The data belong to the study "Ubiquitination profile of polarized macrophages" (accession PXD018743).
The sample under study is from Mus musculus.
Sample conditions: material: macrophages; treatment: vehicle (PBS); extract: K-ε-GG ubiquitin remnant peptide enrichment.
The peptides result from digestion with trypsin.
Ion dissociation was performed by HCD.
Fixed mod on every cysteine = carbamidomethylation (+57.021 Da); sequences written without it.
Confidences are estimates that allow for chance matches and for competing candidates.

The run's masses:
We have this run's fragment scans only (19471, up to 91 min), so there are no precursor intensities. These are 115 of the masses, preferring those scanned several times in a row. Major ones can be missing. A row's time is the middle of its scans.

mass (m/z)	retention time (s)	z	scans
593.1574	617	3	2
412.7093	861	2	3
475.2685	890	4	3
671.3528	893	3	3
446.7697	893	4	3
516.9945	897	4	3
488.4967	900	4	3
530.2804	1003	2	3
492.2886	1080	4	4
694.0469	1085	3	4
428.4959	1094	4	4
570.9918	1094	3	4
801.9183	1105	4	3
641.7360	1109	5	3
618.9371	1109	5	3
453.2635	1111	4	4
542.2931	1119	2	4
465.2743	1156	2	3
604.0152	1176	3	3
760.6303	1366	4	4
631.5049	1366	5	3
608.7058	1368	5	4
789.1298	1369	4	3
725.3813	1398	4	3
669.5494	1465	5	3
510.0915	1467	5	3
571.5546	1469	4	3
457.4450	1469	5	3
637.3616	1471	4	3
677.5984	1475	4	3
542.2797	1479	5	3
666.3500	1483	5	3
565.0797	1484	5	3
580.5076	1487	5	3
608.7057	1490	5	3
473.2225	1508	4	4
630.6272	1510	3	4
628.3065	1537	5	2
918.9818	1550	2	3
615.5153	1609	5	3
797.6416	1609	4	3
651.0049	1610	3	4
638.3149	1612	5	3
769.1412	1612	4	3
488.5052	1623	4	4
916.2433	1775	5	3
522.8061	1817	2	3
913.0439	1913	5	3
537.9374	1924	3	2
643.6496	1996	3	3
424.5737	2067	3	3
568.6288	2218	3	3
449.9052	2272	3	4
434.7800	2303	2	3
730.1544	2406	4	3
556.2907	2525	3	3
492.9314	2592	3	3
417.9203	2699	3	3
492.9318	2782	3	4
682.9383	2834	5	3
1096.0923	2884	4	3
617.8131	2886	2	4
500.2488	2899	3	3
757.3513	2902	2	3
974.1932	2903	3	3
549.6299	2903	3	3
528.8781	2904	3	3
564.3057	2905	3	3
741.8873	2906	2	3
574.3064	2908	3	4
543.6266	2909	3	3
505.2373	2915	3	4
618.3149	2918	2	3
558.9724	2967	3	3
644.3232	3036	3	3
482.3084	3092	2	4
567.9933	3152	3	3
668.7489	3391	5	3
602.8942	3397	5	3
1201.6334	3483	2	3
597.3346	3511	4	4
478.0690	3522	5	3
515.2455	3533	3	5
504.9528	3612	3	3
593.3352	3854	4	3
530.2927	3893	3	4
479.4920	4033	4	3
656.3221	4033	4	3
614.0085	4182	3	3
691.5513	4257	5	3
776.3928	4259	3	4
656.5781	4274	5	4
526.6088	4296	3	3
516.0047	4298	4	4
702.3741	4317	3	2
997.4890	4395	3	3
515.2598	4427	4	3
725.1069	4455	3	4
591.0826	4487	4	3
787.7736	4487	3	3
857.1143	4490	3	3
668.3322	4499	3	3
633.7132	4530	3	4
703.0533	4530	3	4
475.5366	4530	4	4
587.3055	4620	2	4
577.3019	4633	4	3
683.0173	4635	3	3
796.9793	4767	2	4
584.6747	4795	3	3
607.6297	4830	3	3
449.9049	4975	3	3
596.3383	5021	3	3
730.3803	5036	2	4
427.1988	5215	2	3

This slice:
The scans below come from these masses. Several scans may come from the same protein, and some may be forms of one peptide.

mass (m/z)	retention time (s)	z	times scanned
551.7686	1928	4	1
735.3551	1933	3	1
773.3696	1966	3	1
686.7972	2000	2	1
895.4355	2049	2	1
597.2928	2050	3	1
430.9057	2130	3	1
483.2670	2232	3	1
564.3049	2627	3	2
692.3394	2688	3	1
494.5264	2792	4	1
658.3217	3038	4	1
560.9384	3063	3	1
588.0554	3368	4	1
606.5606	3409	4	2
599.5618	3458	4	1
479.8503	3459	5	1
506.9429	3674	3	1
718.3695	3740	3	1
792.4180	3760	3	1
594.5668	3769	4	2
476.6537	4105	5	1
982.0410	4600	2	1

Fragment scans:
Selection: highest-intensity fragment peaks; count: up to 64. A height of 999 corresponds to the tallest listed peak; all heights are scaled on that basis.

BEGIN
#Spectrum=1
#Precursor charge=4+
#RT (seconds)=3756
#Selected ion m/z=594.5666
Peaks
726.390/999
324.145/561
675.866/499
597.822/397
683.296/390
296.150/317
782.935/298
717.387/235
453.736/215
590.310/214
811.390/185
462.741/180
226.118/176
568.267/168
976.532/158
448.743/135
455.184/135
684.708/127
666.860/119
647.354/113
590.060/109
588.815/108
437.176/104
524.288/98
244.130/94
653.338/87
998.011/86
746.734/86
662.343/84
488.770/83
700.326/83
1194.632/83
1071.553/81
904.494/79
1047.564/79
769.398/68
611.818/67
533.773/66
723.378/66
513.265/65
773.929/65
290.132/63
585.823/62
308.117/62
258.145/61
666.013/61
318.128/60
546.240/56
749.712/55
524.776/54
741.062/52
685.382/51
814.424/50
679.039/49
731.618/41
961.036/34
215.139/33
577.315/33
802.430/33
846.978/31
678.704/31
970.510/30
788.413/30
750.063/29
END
Assigned peaks: 215.139 is internal LT; 244.130 is internal DK; 258.145 is internal TGV; 290.132 is internal WM-28; 296.150 is a2; 318.128 is internal WM; 324.145 is b2; 437.176 is b3-18; 453.736 is b7-18^2; 455.184 is b3; 462.741 is b7^2; 488.770 is y9^2; 513.265 is b8^2; 524.288 is y10^2; 546.240 is internal WMLD; 568.267 is b4; 588.815 is y11-18^2; 590.060 is p-18^4; 590.310 is p-17^4; 597.822 is y11^2; 647.354 is y12^2; 666.860 is y13-18^2; 675.866 is y13^2; 683.296 is b5; 684.708 is y19^3; 717.387 is y14-18^2; 723.378 is y7; 726.390 is y14^2; 746.734 is y20^3; 773.929 is y15-18^2; 782.935 is y15^2; 811.390 is b6; 846.978 is y16^2; 904.494 is y17^2; 961.036 is y18^2; 976.532 is y9; 998.011 is b18^2; 1047.564 is y10; 1194.632 is y11
Shortlist:
- HWMLDKLTGVFAPRPSTGPHK	firm
From: Small ribosomal subunit protein eS4 (Rps4x, P62702)

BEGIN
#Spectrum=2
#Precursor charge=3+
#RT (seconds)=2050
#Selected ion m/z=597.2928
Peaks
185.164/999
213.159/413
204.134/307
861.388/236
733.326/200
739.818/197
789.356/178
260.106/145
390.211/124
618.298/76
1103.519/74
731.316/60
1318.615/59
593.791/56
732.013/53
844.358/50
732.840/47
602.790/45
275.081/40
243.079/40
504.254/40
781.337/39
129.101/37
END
Assigned peaks: 129.101 is y1-18; 185.164 is a2; 204.134 is y2; 213.159 is b2; 260.106 is internal VC; 275.081 is internal CN; 390.211 is y3; 504.254 is y4; 593.791 is y9-18^2; 602.790 is y9^2; 618.298 is y5; 731.316 is y11-17^2; 733.326 is y6; 739.818 is y11^2; 789.356 is y12^2; 844.358 is y7-17; 861.388 is y7; 1103.519 is y8; 1318.615 is y10
Shortlist:
- VIVCNTK(gg)QDNNWGK	firm
From: Galectin-3 (Lgals3, P16110)

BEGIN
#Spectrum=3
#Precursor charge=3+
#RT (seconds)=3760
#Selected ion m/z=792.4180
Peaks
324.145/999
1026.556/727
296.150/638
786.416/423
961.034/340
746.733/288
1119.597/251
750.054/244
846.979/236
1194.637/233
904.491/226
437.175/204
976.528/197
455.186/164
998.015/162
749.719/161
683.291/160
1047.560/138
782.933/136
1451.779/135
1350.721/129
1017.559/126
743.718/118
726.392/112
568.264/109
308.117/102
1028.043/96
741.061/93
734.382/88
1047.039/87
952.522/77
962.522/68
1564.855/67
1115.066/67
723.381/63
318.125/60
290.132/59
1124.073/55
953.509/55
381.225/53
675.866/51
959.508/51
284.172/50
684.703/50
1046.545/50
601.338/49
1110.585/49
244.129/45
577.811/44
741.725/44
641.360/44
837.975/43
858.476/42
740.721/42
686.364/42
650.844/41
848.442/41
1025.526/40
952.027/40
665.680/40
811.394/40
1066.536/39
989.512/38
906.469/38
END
Same neutral mass as scan 1, at another charge and at about the same time. Recurring here: that scan's y13^2, y14^2, y15^2, y16^2, y17^2, y18^2, y19^3 and y20^3.
Assigned peaks: 244.129 is internal DK; 284.172 is y2; 290.132 is internal WM-28; 296.150 is a2; 318.125 is internal WM; 324.145 is b2; 381.225 is y3; 437.175 is b3-18; 455.186 is b3; 568.264 is b4; 675.866 is y13^2; 683.291 is b5; 684.703 is y19^3; 723.381 is y7; 726.392 is y14^2; 746.733 is y20^3; 782.933 is y15^2; 786.416 is p-18^3; 811.394 is b6; 837.975 is y16-18^2; 846.979 is y16^2; 904.491 is y17^2; 906.469 is b7-18; 952.027 is y18-18^2; 952.522 is y18-17^2; 959.508 is y9-17; 961.034 is y18^2; 976.528 is y9; 989.512 is b18-17^2; 998.015 is b18^2; 1017.559 is y19-18^2; 1025.526 is b8; 1026.556 is y19^2; 1046.545 is b19^2; 1047.039 is b19^2+i; 1047.560 is y10; 1110.585 is y20-18^2; 1115.066 is b20^2; 1119.597 is y20^2; 1194.637 is y11; 1350.721 is y13; 1451.779 is y14; 1564.855 is y15
Shortlist:
- HWMLDKLTGVFAPRPSTGPHK	firm
From: Small ribosomal subunit protein eS4 (Rps4x, P62702)

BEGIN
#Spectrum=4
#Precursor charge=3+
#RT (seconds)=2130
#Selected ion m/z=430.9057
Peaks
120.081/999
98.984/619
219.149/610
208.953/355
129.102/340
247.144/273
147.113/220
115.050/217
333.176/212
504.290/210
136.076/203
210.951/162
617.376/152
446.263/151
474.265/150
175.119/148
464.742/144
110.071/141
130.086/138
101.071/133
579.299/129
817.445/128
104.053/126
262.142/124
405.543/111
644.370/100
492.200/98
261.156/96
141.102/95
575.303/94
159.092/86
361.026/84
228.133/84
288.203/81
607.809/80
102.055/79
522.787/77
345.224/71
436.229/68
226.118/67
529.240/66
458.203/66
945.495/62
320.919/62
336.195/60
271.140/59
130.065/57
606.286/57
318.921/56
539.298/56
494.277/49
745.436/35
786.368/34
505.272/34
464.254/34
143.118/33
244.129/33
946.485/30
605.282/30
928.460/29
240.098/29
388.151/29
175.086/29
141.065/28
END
Assigned peaks: 101.071 is imm Q; 102.055 is imm E; 120.081 is imm F; 129.102 is y1-18; 130.086 is y1-17; 147.113 is y1; 219.149 is a2; 228.133 is internal VQ; 244.129 is y2-18; 247.144 is b2; 262.142 is y2; 333.176 is y3; 446.263 is y4; 464.254 is y7-18^2; 464.742 is y7-17^2; 474.265 is b4; 522.787 is y8^2; 575.303 is y5; 817.445 is y6; 928.460 is y7-17; 945.495 is y7
Shortlist:
- VFVQK(gg)EIADK	firm
From: 4-trimethylaminobutyraldehyde dehydrogenase (Aldh9a1, Q9JLJ2)

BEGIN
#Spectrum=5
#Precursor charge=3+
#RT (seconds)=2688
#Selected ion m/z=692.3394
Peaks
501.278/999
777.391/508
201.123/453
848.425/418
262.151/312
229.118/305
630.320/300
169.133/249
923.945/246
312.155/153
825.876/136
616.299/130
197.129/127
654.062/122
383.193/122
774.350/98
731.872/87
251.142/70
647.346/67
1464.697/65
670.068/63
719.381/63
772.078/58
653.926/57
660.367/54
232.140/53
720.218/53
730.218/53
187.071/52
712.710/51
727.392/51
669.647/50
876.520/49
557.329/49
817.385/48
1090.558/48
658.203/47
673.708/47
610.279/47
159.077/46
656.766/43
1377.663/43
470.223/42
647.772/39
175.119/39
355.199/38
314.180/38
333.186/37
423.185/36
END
Assigned peaks: 159.077 is internal AS; 169.133 is internal PV-28; 175.119 is y1; 187.071 is internal DA; 197.129 is internal PV; 201.123 is a2; 229.118 is b2; 232.140 is y2; 251.142 is y5^2; 312.155 is internal PVD; 314.180 is internal K(gg)A; 333.186 is y3; 383.193 is internal PVDA; 470.223 is internal PVDAS; 501.278 is y5; 616.299 is y17^3; 630.320 is y6; 777.391 is y7; 817.385 is y15-17^2; 825.876 is y15^2; 848.425 is y8; 923.945 is y17^2; 1090.558 is y9; 1377.663 is y12; 1464.697 is y13
Shortlist:
- VEPVDASGTEK(gg)AFEPATGR	firm
From: 4-trimethylaminobutyraldehyde dehydrogenase (Aldh9a1, Q9JLJ2)

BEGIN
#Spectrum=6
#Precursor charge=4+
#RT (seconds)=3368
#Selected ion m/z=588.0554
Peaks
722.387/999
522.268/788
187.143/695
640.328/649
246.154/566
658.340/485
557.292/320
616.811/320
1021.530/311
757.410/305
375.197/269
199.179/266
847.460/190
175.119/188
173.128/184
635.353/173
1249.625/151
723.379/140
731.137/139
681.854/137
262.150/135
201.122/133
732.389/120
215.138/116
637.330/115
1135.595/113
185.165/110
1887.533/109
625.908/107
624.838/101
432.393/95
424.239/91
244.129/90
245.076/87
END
Assigned peaks: 173.128 is internal TV-28; 175.119 is y1; 187.143 is internal TI-28; 201.122 is internal TV; 215.138 is internal TI; 244.129 is b2; 245.076 is internal DE; 246.154 is y2; 375.197 is y3; 522.268 is y4; 557.292 is b5; 616.811 is y10-17^2; 635.353 is y5; 640.328 is b6-18; 658.340 is b6; 681.854 is y11^2; 722.387 is y6; 723.379 is y12-18^2; 732.389 is y12^2; 757.410 is b7; 1021.530 is y8; 1135.595 is y9; 1249.625 is y10
Shortlist:
- KDEIATVETINNGK(gg)SIFEAR	firm
From: 4-trimethylaminobutyraldehyde dehydrogenase (Aldh9a1, Q9JLJ2)

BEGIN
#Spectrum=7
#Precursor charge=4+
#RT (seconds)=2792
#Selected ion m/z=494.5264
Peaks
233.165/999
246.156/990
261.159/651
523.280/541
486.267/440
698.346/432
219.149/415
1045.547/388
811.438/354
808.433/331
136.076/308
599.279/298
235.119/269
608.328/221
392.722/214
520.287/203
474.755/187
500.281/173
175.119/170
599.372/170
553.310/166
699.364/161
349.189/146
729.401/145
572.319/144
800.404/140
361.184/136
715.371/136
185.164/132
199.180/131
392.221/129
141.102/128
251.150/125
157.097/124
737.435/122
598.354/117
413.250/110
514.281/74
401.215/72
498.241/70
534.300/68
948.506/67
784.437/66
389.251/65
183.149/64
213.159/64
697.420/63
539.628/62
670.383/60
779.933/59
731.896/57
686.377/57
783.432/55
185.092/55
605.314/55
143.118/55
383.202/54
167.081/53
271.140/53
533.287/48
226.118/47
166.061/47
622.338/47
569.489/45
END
Assigned peaks: 157.097 is internal VG; 175.119 is y1; 185.164 is internal LV-28; 213.159 is internal LV; 233.165 is a2; 235.119 is internal PH; 246.156 is y2; 251.150 is internal HL; 261.159 is b2; 349.189 is y9^3; 361.184 is y3; 383.202 is internal GTK(gg)-18; 401.215 is internal GTK(gg); 413.250 is internal K(gg)GI; 474.755 is y8^2; 498.241 is y4; 500.281 is b5-18; 514.281 is y9-18^2; 520.287 is y13^3; 523.280 is y9^2; 572.319 is y15^3; 599.279 is y5; 608.328 is y11^2; 698.346 is y6; 729.401 is y12^2; 779.933 is y13^2; 808.433 is y14^2; 811.438 is y7; 948.506 is y8; 1045.547 is y9
Shortlist:
- IFVGTK(gg)GIPHLVTHDAR	firm
From: Small ribosomal subunit protein eS4 (Rps4x, P62702)

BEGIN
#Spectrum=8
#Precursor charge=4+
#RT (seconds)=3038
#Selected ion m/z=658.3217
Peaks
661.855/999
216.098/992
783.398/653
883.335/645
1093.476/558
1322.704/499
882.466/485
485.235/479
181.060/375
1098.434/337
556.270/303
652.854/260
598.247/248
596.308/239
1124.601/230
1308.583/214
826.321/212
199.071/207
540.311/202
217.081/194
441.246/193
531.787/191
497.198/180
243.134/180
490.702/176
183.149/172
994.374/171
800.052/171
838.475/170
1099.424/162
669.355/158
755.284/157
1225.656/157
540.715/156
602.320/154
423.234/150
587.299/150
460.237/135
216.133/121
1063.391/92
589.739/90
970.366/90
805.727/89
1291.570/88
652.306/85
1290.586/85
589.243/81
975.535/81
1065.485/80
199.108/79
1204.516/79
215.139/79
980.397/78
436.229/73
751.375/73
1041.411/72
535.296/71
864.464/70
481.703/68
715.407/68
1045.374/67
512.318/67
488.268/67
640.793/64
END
Assigned peaks: 199.071 is b2-17; 199.108 is internal PT; 216.098 is b2; 217.081 is internal SE; 243.134 is y2-18; 423.234 is internal PTK(gg)-18; 436.229 is internal NLAH; 441.246 is internal PTK(gg); 485.235 is y4; 497.198 is internal TEEH; 540.311 is internal PTK(gg)V; 540.715 is b10-18^2; 556.270 is y5; 589.243 is b11-18^2; 589.739 is b11-17^2; 598.247 is b11^2; 652.854 is y11-18^2; 661.855 is y11^2; 669.355 is y6; 783.398 is y7; 805.727 is y21^3; 864.464 is y8-18; 882.466 is y8; 970.366 is b8; 1041.411 is b9; 1098.434 is b10; 1124.601 is y9; 1225.656 is y10; 1308.583 is b12; 1322.704 is y11
Shortlist:
- SQTEEHEEAGPLPTK(gg)VNLAHSEI	firm
From: Transmembrane protein 59 (Tmem59, Q9QY73)

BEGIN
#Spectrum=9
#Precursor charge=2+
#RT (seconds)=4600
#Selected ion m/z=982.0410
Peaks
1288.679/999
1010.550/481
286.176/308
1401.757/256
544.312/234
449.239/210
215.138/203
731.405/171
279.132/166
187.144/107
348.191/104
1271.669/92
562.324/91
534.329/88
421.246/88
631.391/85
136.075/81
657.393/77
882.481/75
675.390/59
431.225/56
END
Assigned peaks: 136.075 is imm Y; 187.144 is a2; 215.138 is b2; 279.132 is y2; 286.176 is b3; 348.191 is internal LAY; 421.246 is a4; 431.225 is b4-18; 449.239 is b4; 534.329 is a5; 544.312 is b5-18; 562.324 is b5; 631.391 is internal PAIVHI; 657.393 is b6-18; 1271.669 is y11-17; 1288.679 is y11; 1401.757 is y12
Shortlist:
- TLAYLLPAIVHINHQPY	good
From: Probable ATP-dependent RNA helicase DDX17 (Ddx17, Q501J6)

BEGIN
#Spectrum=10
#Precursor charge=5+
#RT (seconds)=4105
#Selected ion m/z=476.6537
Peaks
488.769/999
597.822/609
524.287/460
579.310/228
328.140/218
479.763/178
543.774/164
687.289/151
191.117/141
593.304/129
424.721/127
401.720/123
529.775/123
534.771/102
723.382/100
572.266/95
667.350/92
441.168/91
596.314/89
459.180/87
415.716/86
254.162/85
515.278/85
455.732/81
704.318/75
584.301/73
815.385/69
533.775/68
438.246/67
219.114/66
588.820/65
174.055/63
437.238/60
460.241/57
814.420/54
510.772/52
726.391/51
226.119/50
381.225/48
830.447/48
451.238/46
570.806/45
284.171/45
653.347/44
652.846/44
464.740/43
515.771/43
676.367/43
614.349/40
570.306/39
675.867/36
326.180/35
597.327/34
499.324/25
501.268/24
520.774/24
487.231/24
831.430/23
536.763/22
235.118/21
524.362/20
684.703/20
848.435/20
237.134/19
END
Compared with scan 1, the neutral mass is about 3.99 Da heavier. Recurring here: that scan's y7, y9^2, y10^2, y11^2, y13^2, y14^2 and y19^3. Moved by the same mass: scan 1's b2 to 328.140, b3 to 459.180, b4 to 572.266, b5 to 687.289, b6 to 815.385.
Assigned peaks: 191.117 is y3^2; 219.114 is internal FA; 235.118 is internal PH; 254.162 is internal PR; 284.171 is y2; 326.180 is y9^3; 328.140 is b2; 381.225 is y3; 438.246 is y4; 441.168 is b3-18; 455.732 is b7-18^2; 459.180 is b3; 464.740 is b7^2; 479.763 is y9-18^2; 488.769 is y9^2; 515.278 is y10-18^2; 515.771 is y10-17^2; 524.287 is y10^2; 534.771 is b9-18^2; 543.774 is b9^2; 572.266 is b4; 584.301 is b10-18^2; 588.820 is y11-18^2; 593.304 is b10^2; 596.314 is internal PRPSTG; 597.822 is y11^2; 667.350 is y13-17^2; 675.867 is y13^2; 676.367 is y13^2+i; 684.703 is y19^3; 687.289 is b5; 723.382 is y7; 726.391 is y14^2; 815.385 is b6
Shortlist:
- HW(kyn)MLDKLTGVFAPRPSTGPHK	good
From: Small ribosomal subunit protein eS4 (Rps4x, P62702)

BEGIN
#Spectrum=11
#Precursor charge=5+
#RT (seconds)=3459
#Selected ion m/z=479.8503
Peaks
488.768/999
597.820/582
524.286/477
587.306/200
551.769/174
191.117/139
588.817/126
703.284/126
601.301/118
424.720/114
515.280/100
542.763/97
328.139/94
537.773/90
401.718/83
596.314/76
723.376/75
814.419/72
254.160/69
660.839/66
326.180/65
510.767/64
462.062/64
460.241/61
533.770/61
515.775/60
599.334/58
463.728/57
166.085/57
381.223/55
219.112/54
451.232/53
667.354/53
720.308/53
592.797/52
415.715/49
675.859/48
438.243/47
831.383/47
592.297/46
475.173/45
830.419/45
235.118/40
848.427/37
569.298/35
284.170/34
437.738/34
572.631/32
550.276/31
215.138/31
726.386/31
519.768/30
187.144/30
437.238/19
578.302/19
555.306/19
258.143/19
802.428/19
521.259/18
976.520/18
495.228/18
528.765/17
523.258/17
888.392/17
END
Relative to scan 10, the neutral mass is about 15.98 Da heavier. Shared peaks include scan 10's y4, y7, y9^2, y9^3, y10^2, y11^2, y13^2 and y14^2. Shifted by that mass, divided by the ion's charge: scan 10's b3 to 475.173, b5 to 703.284, b6 to 831.383, b9^2 to 551.769, b10^2 to 601.301.
Assigned peaks: 187.144 is internal LT-28; 191.117 is y3^2; 215.138 is internal LT; 219.112 is internal FA; 235.118 is internal PH; 254.160 is internal PR; 258.143 is internal TGV; 284.170 is y2; 326.180 is y9^3; 328.139 is b2; 381.223 is y3; 438.243 is y4; 463.728 is b7-18^2; 475.173 is b3; 488.768 is y9^2; 515.280 is y10-18^2; 515.775 is y10-17^2; 523.258 is b8^2; 524.286 is y10^2; 542.763 is b9-18^2; 551.769 is b9^2; 588.817 is y11-18^2; 592.297 is b10-18^2; 592.797 is b10-18^2+i; 596.314 is internal PRPSTG; 597.820 is y11^2; 601.301 is b10^2; 667.354 is y13-17^2; 675.859 is y13^2; 703.284 is b5; 723.376 is y7; 726.386 is y14^2; 831.383 is b6; 976.520 is y9
Shortlist:
- HW(kyn)M(ox)LDKLTGVFAPRPSTGPHK	good
From: Small ribosomal subunit protein eS4 (Rps4x, P62702)

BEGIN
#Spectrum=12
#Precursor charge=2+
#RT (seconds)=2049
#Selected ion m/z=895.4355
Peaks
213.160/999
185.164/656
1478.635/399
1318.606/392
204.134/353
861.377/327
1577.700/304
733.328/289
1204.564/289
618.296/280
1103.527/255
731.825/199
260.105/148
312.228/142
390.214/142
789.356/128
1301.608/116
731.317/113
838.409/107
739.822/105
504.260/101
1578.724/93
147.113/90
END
The same neutral mass as scan 2, in a different charge state and at about the same time. Shared peaks include scan 2's y4, y5, y6, y7, y8, y10, y11^2 and y12^2.
Assigned peaks: 147.113 is y1; 185.164 is a2; 204.134 is y2; 213.160 is b2; 260.105 is internal VC; 312.228 is b3; 390.214 is y3; 504.260 is y4; 618.296 is y5; 731.317 is y11-17^2; 731.825 is y11-17^2+i; 733.328 is y6; 739.822 is y11^2; 789.356 is y12^2; 861.377 is y7; 1103.527 is y8; 1204.564 is y9; 1318.606 is y10; 1478.635 is y11; 1577.700 is y12
Shortlist:
- VIVCNTK(gg)QDNNWGK	firm
From: Galectin-3 (Lgals3, P16110)

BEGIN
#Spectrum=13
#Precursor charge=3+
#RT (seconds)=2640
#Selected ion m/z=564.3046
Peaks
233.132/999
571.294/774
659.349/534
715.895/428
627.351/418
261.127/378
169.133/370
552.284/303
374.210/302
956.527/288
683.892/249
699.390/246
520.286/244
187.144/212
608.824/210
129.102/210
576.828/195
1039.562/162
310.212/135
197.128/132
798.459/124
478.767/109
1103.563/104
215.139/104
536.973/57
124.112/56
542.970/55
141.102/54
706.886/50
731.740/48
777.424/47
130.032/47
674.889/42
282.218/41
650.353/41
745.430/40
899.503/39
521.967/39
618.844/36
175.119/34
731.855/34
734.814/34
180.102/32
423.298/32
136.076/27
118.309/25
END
Assigned peaks: 175.119 is y1; 187.144 is internal IT-28; 197.128 is b2-64; 215.139 is internal IT; 233.132 is a2; 261.127 is b2; 310.212 is b3-64; 374.210 is b3; 478.767 is y9^2; 520.286 is y10-64^2; 542.970 is p-64^3; 552.284 is y10^2; 571.294 is y5; 576.828 is y11-64^2; 608.824 is y11^2; 627.351 is y12-64^2; 659.349 is y12^2; 683.892 is y13-64^2; 699.390 is y6; 706.886 is y13-18^2; 715.895 is y13^2; 798.459 is y7; 899.503 is y8; 956.527 is y9; 1039.562 is y10-64; 1103.563 is y10
Shortlist:
- M(ox)LITIM(ox)GTVKPNANR	firm
From: Galectin-3 (Lgals3, P16110)

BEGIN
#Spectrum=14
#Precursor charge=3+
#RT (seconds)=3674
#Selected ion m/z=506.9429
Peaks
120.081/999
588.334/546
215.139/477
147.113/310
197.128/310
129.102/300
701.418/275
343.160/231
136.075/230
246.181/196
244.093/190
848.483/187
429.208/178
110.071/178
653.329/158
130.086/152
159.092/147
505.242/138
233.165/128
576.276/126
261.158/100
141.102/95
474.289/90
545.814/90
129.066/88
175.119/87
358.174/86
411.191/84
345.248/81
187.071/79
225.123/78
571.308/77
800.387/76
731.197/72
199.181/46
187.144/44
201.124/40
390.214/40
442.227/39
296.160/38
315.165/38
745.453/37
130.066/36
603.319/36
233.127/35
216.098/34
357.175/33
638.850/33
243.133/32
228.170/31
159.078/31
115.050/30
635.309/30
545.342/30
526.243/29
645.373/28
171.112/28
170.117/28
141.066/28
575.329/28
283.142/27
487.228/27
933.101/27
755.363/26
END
Assigned peaks: 120.081 is imm F; 129.102 is y1-18; 130.086 is y1-17; 147.113 is y1; 187.071 is internal AD; 215.139 is a2; 216.098 is internal NE-28; 225.123 is b2-18; 228.170 is y2-18; 233.165 is internal FI-28; 243.133 is b2; 244.093 is internal NE; 246.181 is y2; 261.158 is internal FI; 296.160 is b3-18; 343.160 is internal NEV; 345.248 is y3; 357.175 is internal INE; 390.214 is internal K(gg)F; 411.191 is b4-18; 429.208 is internal ADK(gg); 442.227 is internal NEVV; 474.289 is y4; 505.242 is internal DK(gg)F; 545.814 is y8^2; 571.308 is y5-17; 576.276 is internal ADK(gg)F; 588.334 is y5; 603.319 is y9^2; 638.850 is y10^2; 653.329 is b5-18; 701.418 is y6; 800.387 is b6-18; 848.483 is y7
Shortlist:
- EIADK(gg)FINEVVK	firm
From: 4-trimethylaminobutyraldehyde dehydrogenase (Aldh9a1, Q9JLJ2)

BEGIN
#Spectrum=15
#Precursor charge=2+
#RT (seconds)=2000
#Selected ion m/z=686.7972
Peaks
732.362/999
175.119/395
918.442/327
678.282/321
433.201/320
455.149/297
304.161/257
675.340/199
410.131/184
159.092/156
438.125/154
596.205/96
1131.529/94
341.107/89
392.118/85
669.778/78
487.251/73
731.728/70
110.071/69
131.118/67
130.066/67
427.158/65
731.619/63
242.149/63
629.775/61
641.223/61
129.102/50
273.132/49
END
Assigned peaks: 159.092 is imm W; 175.119 is y1; 304.161 is y2; 341.107 is b3; 427.158 is a4; 433.201 is y3; 438.125 is b4-17; 455.149 is b4; 641.223 is b5; 675.340 is y4; 678.282 is p-17^2; 732.362 is y5; 918.442 is y6
Shortlist:
- (pyro)-QDNNWGK(gg)EER	firm
From: Galectin-3 (Lgals3, P16110)

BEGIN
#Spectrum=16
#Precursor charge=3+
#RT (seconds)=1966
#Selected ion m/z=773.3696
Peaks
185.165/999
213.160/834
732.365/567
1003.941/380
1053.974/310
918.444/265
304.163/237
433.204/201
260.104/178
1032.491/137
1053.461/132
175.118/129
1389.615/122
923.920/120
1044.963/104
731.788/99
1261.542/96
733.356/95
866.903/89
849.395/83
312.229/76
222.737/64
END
Compared with scan 2, this peptide measures about 528.23 Da heavier. Shared peaks include that scan's b2. Shifted by that mass, divided by the ion's charge: that scan's y2 to 732.365 (y5 here), y3 to 918.444 (y6 here), y4 to 1032.491 (y7 here), y7 to 1389.615 (y10 here), y9^2 to 866.903 (y12^2 here).
Assigned peaks: 175.118 is y1; 185.165 is a2; 213.160 is b2; 260.104 is internal VC; 304.163 is y2; 312.229 is b3; 433.204 is y3; 732.365 is y5; 866.903 is y12^2; 918.444 is y6; 923.920 is y13^2; 1003.941 is y14^2; 1032.491 is y7; 1044.963 is y15-17^2; 1389.615 is y10
Shortlist:
- VIVCNTK(gg)QDNNWGK(gg)EER	tentative
From: Galectin-3 (Lgals3, P16110), if the peptide is right

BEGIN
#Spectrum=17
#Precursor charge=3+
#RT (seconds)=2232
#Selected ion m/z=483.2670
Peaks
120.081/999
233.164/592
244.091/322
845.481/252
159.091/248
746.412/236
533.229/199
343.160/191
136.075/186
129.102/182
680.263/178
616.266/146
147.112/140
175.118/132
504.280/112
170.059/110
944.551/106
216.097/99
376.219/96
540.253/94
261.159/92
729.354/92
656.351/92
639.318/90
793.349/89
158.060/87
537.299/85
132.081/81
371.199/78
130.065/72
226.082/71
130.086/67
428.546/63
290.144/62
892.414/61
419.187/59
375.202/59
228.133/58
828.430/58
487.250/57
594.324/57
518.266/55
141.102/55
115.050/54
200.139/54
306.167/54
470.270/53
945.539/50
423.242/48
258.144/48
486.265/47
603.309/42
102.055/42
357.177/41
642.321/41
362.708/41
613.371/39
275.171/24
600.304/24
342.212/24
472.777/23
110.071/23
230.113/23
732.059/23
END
Assigned peaks: 102.055 is imm E; 120.081 is imm F; 129.102 is y1-18; 130.086 is y1-17; 147.112 is y1; 200.139 is internal IN-28; 216.097 is internal NE-28; 226.082 is internal NE-18; 228.133 is internal IN; 230.113 is internal QT; 233.164 is a2; 244.091 is internal NE; 258.144 is y2-17; 261.159 is b2; 275.171 is y2; 342.212 is internal VK(gg); 343.160 is internal NEV; 357.177 is internal INE; 375.202 is b3; 376.219 is y3; 423.242 is y6^2; 470.270 is internal VK(gg)Q; 472.777 is y7^2; 486.265 is y4-18; 487.250 is y4-17; 504.280 is y4; 537.299 is y8^2; 594.324 is y9^2; 600.304 is internal K(gg)QTQ; 603.309 is b5; 746.412 is y5; 845.481 is y6; 944.551 is y7
Shortlist:
- FINEVVK(gg)QTQK	firm
From: 4-trimethylaminobutyraldehyde dehydrogenase (Aldh9a1, Q9JLJ2)

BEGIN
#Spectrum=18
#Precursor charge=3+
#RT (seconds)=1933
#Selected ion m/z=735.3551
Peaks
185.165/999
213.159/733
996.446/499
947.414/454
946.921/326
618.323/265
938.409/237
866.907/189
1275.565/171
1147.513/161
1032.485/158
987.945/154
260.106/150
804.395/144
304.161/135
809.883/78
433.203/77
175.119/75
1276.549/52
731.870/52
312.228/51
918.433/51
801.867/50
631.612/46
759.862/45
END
Relative to scan 2, the neutral mass is about 414.19 Da heavier. Recurring here: scan 2's b2. Moved by the same mass: that scan's y2 to 618.323 (y5 here), y3 to 804.395 (y6 here), y4 to 918.433 (y7 here), y5 to 1032.485 (y8 here), y6 to 1147.513 (y9 here).
Assigned peaks: 175.119 is y1; 185.165 is a2; 213.159 is b2; 260.106 is internal VC; 304.161 is y2; 312.228 is b3; 433.203 is y3; 618.323 is y5; 631.612 is y14^3; 804.395 is y6; 809.883 is y12^2; 866.907 is y13^2; 918.433 is y7; 938.409 is y14-17^2; 946.921 is y14^2; 947.414 is y14^2+i; 987.945 is y15-17^2; 996.446 is y15^2; 1032.485 is y8; 1147.513 is y9; 1275.565 is y10
Shortlist:
- VIVCNTK(gg)QDNNWGKEER	firm
From: Galectin-3 (Lgals3, P16110)

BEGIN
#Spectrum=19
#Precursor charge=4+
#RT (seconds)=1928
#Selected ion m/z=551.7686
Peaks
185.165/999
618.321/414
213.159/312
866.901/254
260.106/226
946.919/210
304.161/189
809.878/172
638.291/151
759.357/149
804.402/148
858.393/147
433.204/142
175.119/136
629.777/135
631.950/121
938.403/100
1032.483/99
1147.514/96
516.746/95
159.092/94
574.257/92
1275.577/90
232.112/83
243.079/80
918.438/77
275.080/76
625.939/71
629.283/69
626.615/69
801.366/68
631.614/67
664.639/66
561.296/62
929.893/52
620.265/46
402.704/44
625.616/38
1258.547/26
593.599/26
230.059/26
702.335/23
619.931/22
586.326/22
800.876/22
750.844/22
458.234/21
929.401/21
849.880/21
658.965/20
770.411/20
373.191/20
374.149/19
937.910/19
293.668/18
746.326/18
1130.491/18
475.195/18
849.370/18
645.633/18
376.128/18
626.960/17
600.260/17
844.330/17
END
The same neutral mass as scan 18, at another charge and at about the same time. The peaks in common include that scan's y7, y8, y9, y10, y12^2, y13^2, y14^2 and y14^3.
Assigned peaks: 159.092 is imm W; 175.119 is y1; 185.165 is a2; 213.159 is b2; 232.112 is internal VC-28; 260.106 is internal VC; 275.080 is internal CN; 304.161 is y2; 373.191 is internal IVC; 374.149 is internal VCN; 376.128 is internal CNT; 402.704 is y6^2; 433.204 is y3; 458.234 is internal NTK(gg); 475.195 is internal VCNT; 516.746 is y8^2; 561.296 is y4; 574.257 is y9^2; 618.321 is y5; 629.283 is y10-18^2; 629.777 is y10-17^2; 631.614 is y14^3; 631.950 is y14^3+i; 638.291 is y10^2; 664.639 is y15^3; 702.335 is y16^3; 750.844 is y11-17^2; 759.357 is y11^2; 800.876 is y12-18^2; 801.366 is y12-17^2; 804.402 is y6; 809.878 is y12^2; 858.393 is y13-17^2; 866.901 is y13^2; 918.438 is y7; 937.910 is y14-18^2; 938.403 is y14-17^2; 946.919 is y14^2; 1032.483 is y8; 1130.491 is y9-17; 1147.514 is y9; 1258.547 is y10-17; 1275.577 is y10
Shortlist:
- VIVCNTK(gg)QDNNWGKEER	firm
From: Galectin-3 (Lgals3, P16110)

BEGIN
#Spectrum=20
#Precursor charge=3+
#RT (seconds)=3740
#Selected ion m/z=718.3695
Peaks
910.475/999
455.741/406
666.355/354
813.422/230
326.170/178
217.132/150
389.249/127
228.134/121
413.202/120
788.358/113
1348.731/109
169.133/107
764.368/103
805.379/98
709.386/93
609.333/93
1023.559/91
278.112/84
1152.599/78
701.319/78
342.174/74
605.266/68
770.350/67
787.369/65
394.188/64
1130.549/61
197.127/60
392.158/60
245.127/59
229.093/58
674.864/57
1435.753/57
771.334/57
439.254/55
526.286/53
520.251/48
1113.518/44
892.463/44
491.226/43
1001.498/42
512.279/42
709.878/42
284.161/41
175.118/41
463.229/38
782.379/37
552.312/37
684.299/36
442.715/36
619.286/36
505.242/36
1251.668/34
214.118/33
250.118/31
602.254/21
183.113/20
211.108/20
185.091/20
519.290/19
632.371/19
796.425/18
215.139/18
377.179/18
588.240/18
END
Assigned peaks: 169.133 is internal PV-28; 185.091 is internal SP; 197.127 is internal PV; 211.108 is b2-17; 214.118 is internal NV; 217.132 is internal PF-28; 228.134 is b2; 229.093 is internal NN; 245.127 is internal PF; 250.118 is internal NY-28; 278.112 is internal NY; 284.161 is internal VSP; 326.170 is internal PVE; 342.174 is b3; 377.179 is internal YNV; 389.249 is y2; 392.158 is internal NNY; 413.202 is internal SPVE; 439.254 is internal PVEL; 455.741 is y7^2; 463.229 is internal GYK(gg); 491.226 is internal NYNV; 505.242 is b4; 512.279 is y8^2; 520.251 is internal GGYK(gg); 552.312 is y3; 602.254 is b5-17; 609.333 is y4; 619.286 is b5; 666.355 is y5; 674.864 is y11^2; 701.319 is b6-17; 764.368 is internal PFGGYK(gg); 787.369 is b7-18; 788.358 is b7-17; 805.379 is b7; 813.422 is y6; 910.475 is y7; 1001.498 is b9; 1023.559 is y8; 1113.518 is b10-17; 1130.549 is b10; 1152.599 is y9; 1251.668 is y10; 1348.731 is y11; 1435.753 is y12
Shortlist:
- INNYNVSPVELPFGGYK(gg)K	good
From: 4-trimethylaminobutyraldehyde dehydrogenase (Aldh9a1, Q9JLJ2)

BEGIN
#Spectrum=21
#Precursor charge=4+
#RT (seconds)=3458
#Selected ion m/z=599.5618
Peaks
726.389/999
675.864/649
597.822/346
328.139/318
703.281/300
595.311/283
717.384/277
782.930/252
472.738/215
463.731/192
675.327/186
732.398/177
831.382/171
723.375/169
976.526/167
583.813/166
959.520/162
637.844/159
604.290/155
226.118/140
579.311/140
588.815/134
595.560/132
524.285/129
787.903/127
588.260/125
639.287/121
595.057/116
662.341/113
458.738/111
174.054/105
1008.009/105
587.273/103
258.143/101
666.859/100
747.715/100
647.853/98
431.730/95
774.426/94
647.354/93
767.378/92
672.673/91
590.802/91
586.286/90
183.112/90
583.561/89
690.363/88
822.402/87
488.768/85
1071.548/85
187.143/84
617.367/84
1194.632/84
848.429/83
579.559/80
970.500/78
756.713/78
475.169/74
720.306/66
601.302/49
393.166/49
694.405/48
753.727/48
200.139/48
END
The same neutral mass as scan 11, at another charge and at about the same time. The peaks in common include scan 11's b10^2, y7, y9, y9^2, y10^2, y11^2, y13^2 and y14^2.
Assigned peaks: 258.143 is internal TGV; 328.139 is b2; 431.730 is y8-17^2; 463.731 is b7-18^2; 472.738 is b7^2; 475.169 is b3; 488.768 is y9^2; 524.285 is y10^2; 583.561 is p-64^4; 583.813 is p-64^4+i; 588.260 is b4; 588.815 is y11-18^2; 595.057 is p-18^4; 595.311 is p-17^4; 595.560 is p-17^4+i; 597.822 is y11^2; 601.302 is b10^2; 639.287 is b5-64; 647.354 is y12^2; 647.853 is y12^2+i; 666.859 is y13-18^2; 675.864 is y13^2; 703.281 is b5; 717.384 is y14-18^2; 723.375 is y7; 726.389 is y14^2; 767.378 is b6-64; 782.930 is y15^2; 831.382 is b6; 970.500 is b17-18^2; 976.526 is y9; 1008.009 is b18^2; 1194.632 is y11
Shortlist:
- HW(kyn)M(ox)LDKLTGVFAPRPSTGPHK	good
From: Small ribosomal subunit protein eS4 (Rps4x, P62702)

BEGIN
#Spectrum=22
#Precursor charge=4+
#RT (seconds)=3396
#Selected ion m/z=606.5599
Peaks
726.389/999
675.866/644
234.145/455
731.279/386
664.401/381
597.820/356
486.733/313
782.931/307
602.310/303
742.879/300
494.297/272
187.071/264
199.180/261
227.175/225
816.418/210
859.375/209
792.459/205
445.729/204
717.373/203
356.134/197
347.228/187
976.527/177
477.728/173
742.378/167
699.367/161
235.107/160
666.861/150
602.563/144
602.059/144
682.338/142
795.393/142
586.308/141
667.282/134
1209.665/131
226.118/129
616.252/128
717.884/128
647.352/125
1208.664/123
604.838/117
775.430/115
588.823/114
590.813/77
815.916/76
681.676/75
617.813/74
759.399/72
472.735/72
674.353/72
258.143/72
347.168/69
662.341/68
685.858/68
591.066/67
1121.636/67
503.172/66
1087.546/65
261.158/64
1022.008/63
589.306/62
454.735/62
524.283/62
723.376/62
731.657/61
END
Relative to scan 21, the neutral mass is about 27.99 Da heavier. Shared peaks include scan 21's y7, y9, y10^2, y11^2, y12^2, y13^2, y14^2 and y15^2. Shifted by that mass: scan 21's b2 to 356.134, b3 to 503.172, b4 to 616.252, b5 to 731.279, b6 to 859.375.
Assigned peaks: 258.143 is internal TGV; 356.134 is b2; 477.728 is b7-18^2; 486.733 is b7^2; 503.172 is b3; 524.283 is y10^2; 589.306 is y11-17^2; 597.820 is y11^2; 602.059 is p-18^4; 602.310 is p-17^4; 602.563 is p-17^4+i; 616.252 is b4; 647.352 is y12^2; 666.861 is y13-18^2; 667.282 is b5-64; 675.866 is y13^2; 681.676 is b18^3; 723.376 is y7; 726.389 is y14^2; 731.279 is b5; 782.931 is y15^2; 859.375 is b6; 976.527 is y9; 1022.008 is b18^2
Shortlist:
- HW(diox)M(ox)LDKLTGVFAPRPSTGPHK	good
From: Small ribosomal subunit protein eS4 (Rps4x, P62702)

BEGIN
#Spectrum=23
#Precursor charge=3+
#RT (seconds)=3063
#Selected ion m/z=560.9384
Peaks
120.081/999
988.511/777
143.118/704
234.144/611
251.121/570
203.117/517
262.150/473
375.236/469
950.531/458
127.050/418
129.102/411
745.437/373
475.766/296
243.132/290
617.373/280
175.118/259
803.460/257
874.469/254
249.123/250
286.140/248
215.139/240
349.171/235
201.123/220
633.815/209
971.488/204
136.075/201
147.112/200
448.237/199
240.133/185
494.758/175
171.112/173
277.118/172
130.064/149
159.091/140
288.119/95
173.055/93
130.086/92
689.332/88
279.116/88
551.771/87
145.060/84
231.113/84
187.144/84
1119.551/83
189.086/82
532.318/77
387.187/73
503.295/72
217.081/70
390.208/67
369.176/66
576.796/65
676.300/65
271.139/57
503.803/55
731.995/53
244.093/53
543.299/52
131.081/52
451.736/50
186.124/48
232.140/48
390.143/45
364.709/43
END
Assigned peaks: 120.081 is imm F; 145.060 is a2; 173.055 is b2; 175.118 is y1; 262.150 is y2; 286.140 is b3; 364.709 is y5-17^2; 375.236 is y3; 494.758 is y7^2; 551.771 is y8-17^2; 617.373 is y4; 633.815 is y9^2; 689.332 is y10-18^2; 745.437 is y5; 874.469 is y6; 971.488 is y7-17; 988.511 is y7; 1119.551 is y8
Shortlist:
- GDLEFMNEQK(gg)LSR	firm
From: Transmembrane protein 59 (Tmem59, Q9QY73)

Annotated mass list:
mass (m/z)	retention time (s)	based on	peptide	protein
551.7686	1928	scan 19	VIVCNTK(gg)QDNNWGKEER	Lgals3
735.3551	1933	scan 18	VIVCNTK(gg)QDNNWGKEER	Lgals3
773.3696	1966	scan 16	VIVCNTK(gg)QDNNWGK(gg)EER (uncertain)	Lgals3, if the peptide is right
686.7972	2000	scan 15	(pyro)-QDNNWGK(gg)EER	Lgals3
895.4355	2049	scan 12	VIVCNTK(gg)QDNNWGK	Lgals3
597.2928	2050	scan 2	VIVCNTK(gg)QDNNWGK	Lgals3
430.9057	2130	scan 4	VFVQK(gg)EIADK	Aldh9a1
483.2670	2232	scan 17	FINEVVK(gg)QTQK	Aldh9a1
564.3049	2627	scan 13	M(ox)LITIM(ox)GTVKPNANR	Lgals3
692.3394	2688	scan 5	VEPVDASGTEK(gg)AFEPATGR	Aldh9a1
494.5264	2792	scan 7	IFVGTK(gg)GIPHLVTHDAR	Rps4x
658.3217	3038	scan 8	SQTEEHEEAGPLPTK(gg)VNLAHSEI	Tmem59
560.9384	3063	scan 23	GDLEFMNEQK(gg)LSR	Tmem59
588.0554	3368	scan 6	KDEIATVETINNGK(gg)SIFEAR	Aldh9a1
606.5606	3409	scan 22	HW(diox)M(ox)LDKLTGVFAPRPSTGPHK	Rps4x
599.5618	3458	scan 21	HW(kyn)M(ox)LDKLTGVFAPRPSTGPHK	Rps4x
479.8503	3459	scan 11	HW(kyn)M(ox)LDKLTGVFAPRPSTGPHK	Rps4x
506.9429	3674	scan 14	EIADK(gg)FINEVVK	Aldh9a1
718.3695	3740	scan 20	INNYNVSPVELPFGGYK(gg)K	Aldh9a1
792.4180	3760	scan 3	HWMLDKLTGVFAPRPSTGPHK	Rps4x
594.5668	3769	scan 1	HWMLDKLTGVFAPRPSTGPHK	Rps4x
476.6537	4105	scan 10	HW(kyn)MLDKLTGVFAPRPSTGPHK	Rps4x
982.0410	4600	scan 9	TLAYLLPAIVHINHQPY	Ddx17

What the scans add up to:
- Scans 1, 3, 7, 10, 11, 21 and 22: 2 peptides of Small ribosomal subunit protein eS4 (Rps4x, P62702). These scans cover residues 17-37 and 129-145 of its 263 residues.
- Scans 2, 12, 13, 15, 18 and 19: 4 peptides of Galectin-3 (Lgals3, P16110). These scans cover residues 144-158 and 184-200 of its 264 residues. Scan 16 may belong here too.
- Scans 4, 5, 6, 14, 17 and 20: 6 peptides of 4-trimethylaminobutyraldehyde dehydrogenase (Aldh9a1, Q9JLJ2). These scans cover residues 20-38, 88-107, 294-314 and 445-462 of its 494 residues.
- Scans 8 and 23: 2 peptides of Transmembrane protein 59 (Tmem59, Q9QY73). These scans cover residues 278-290 and 301-323 of its 323 residues.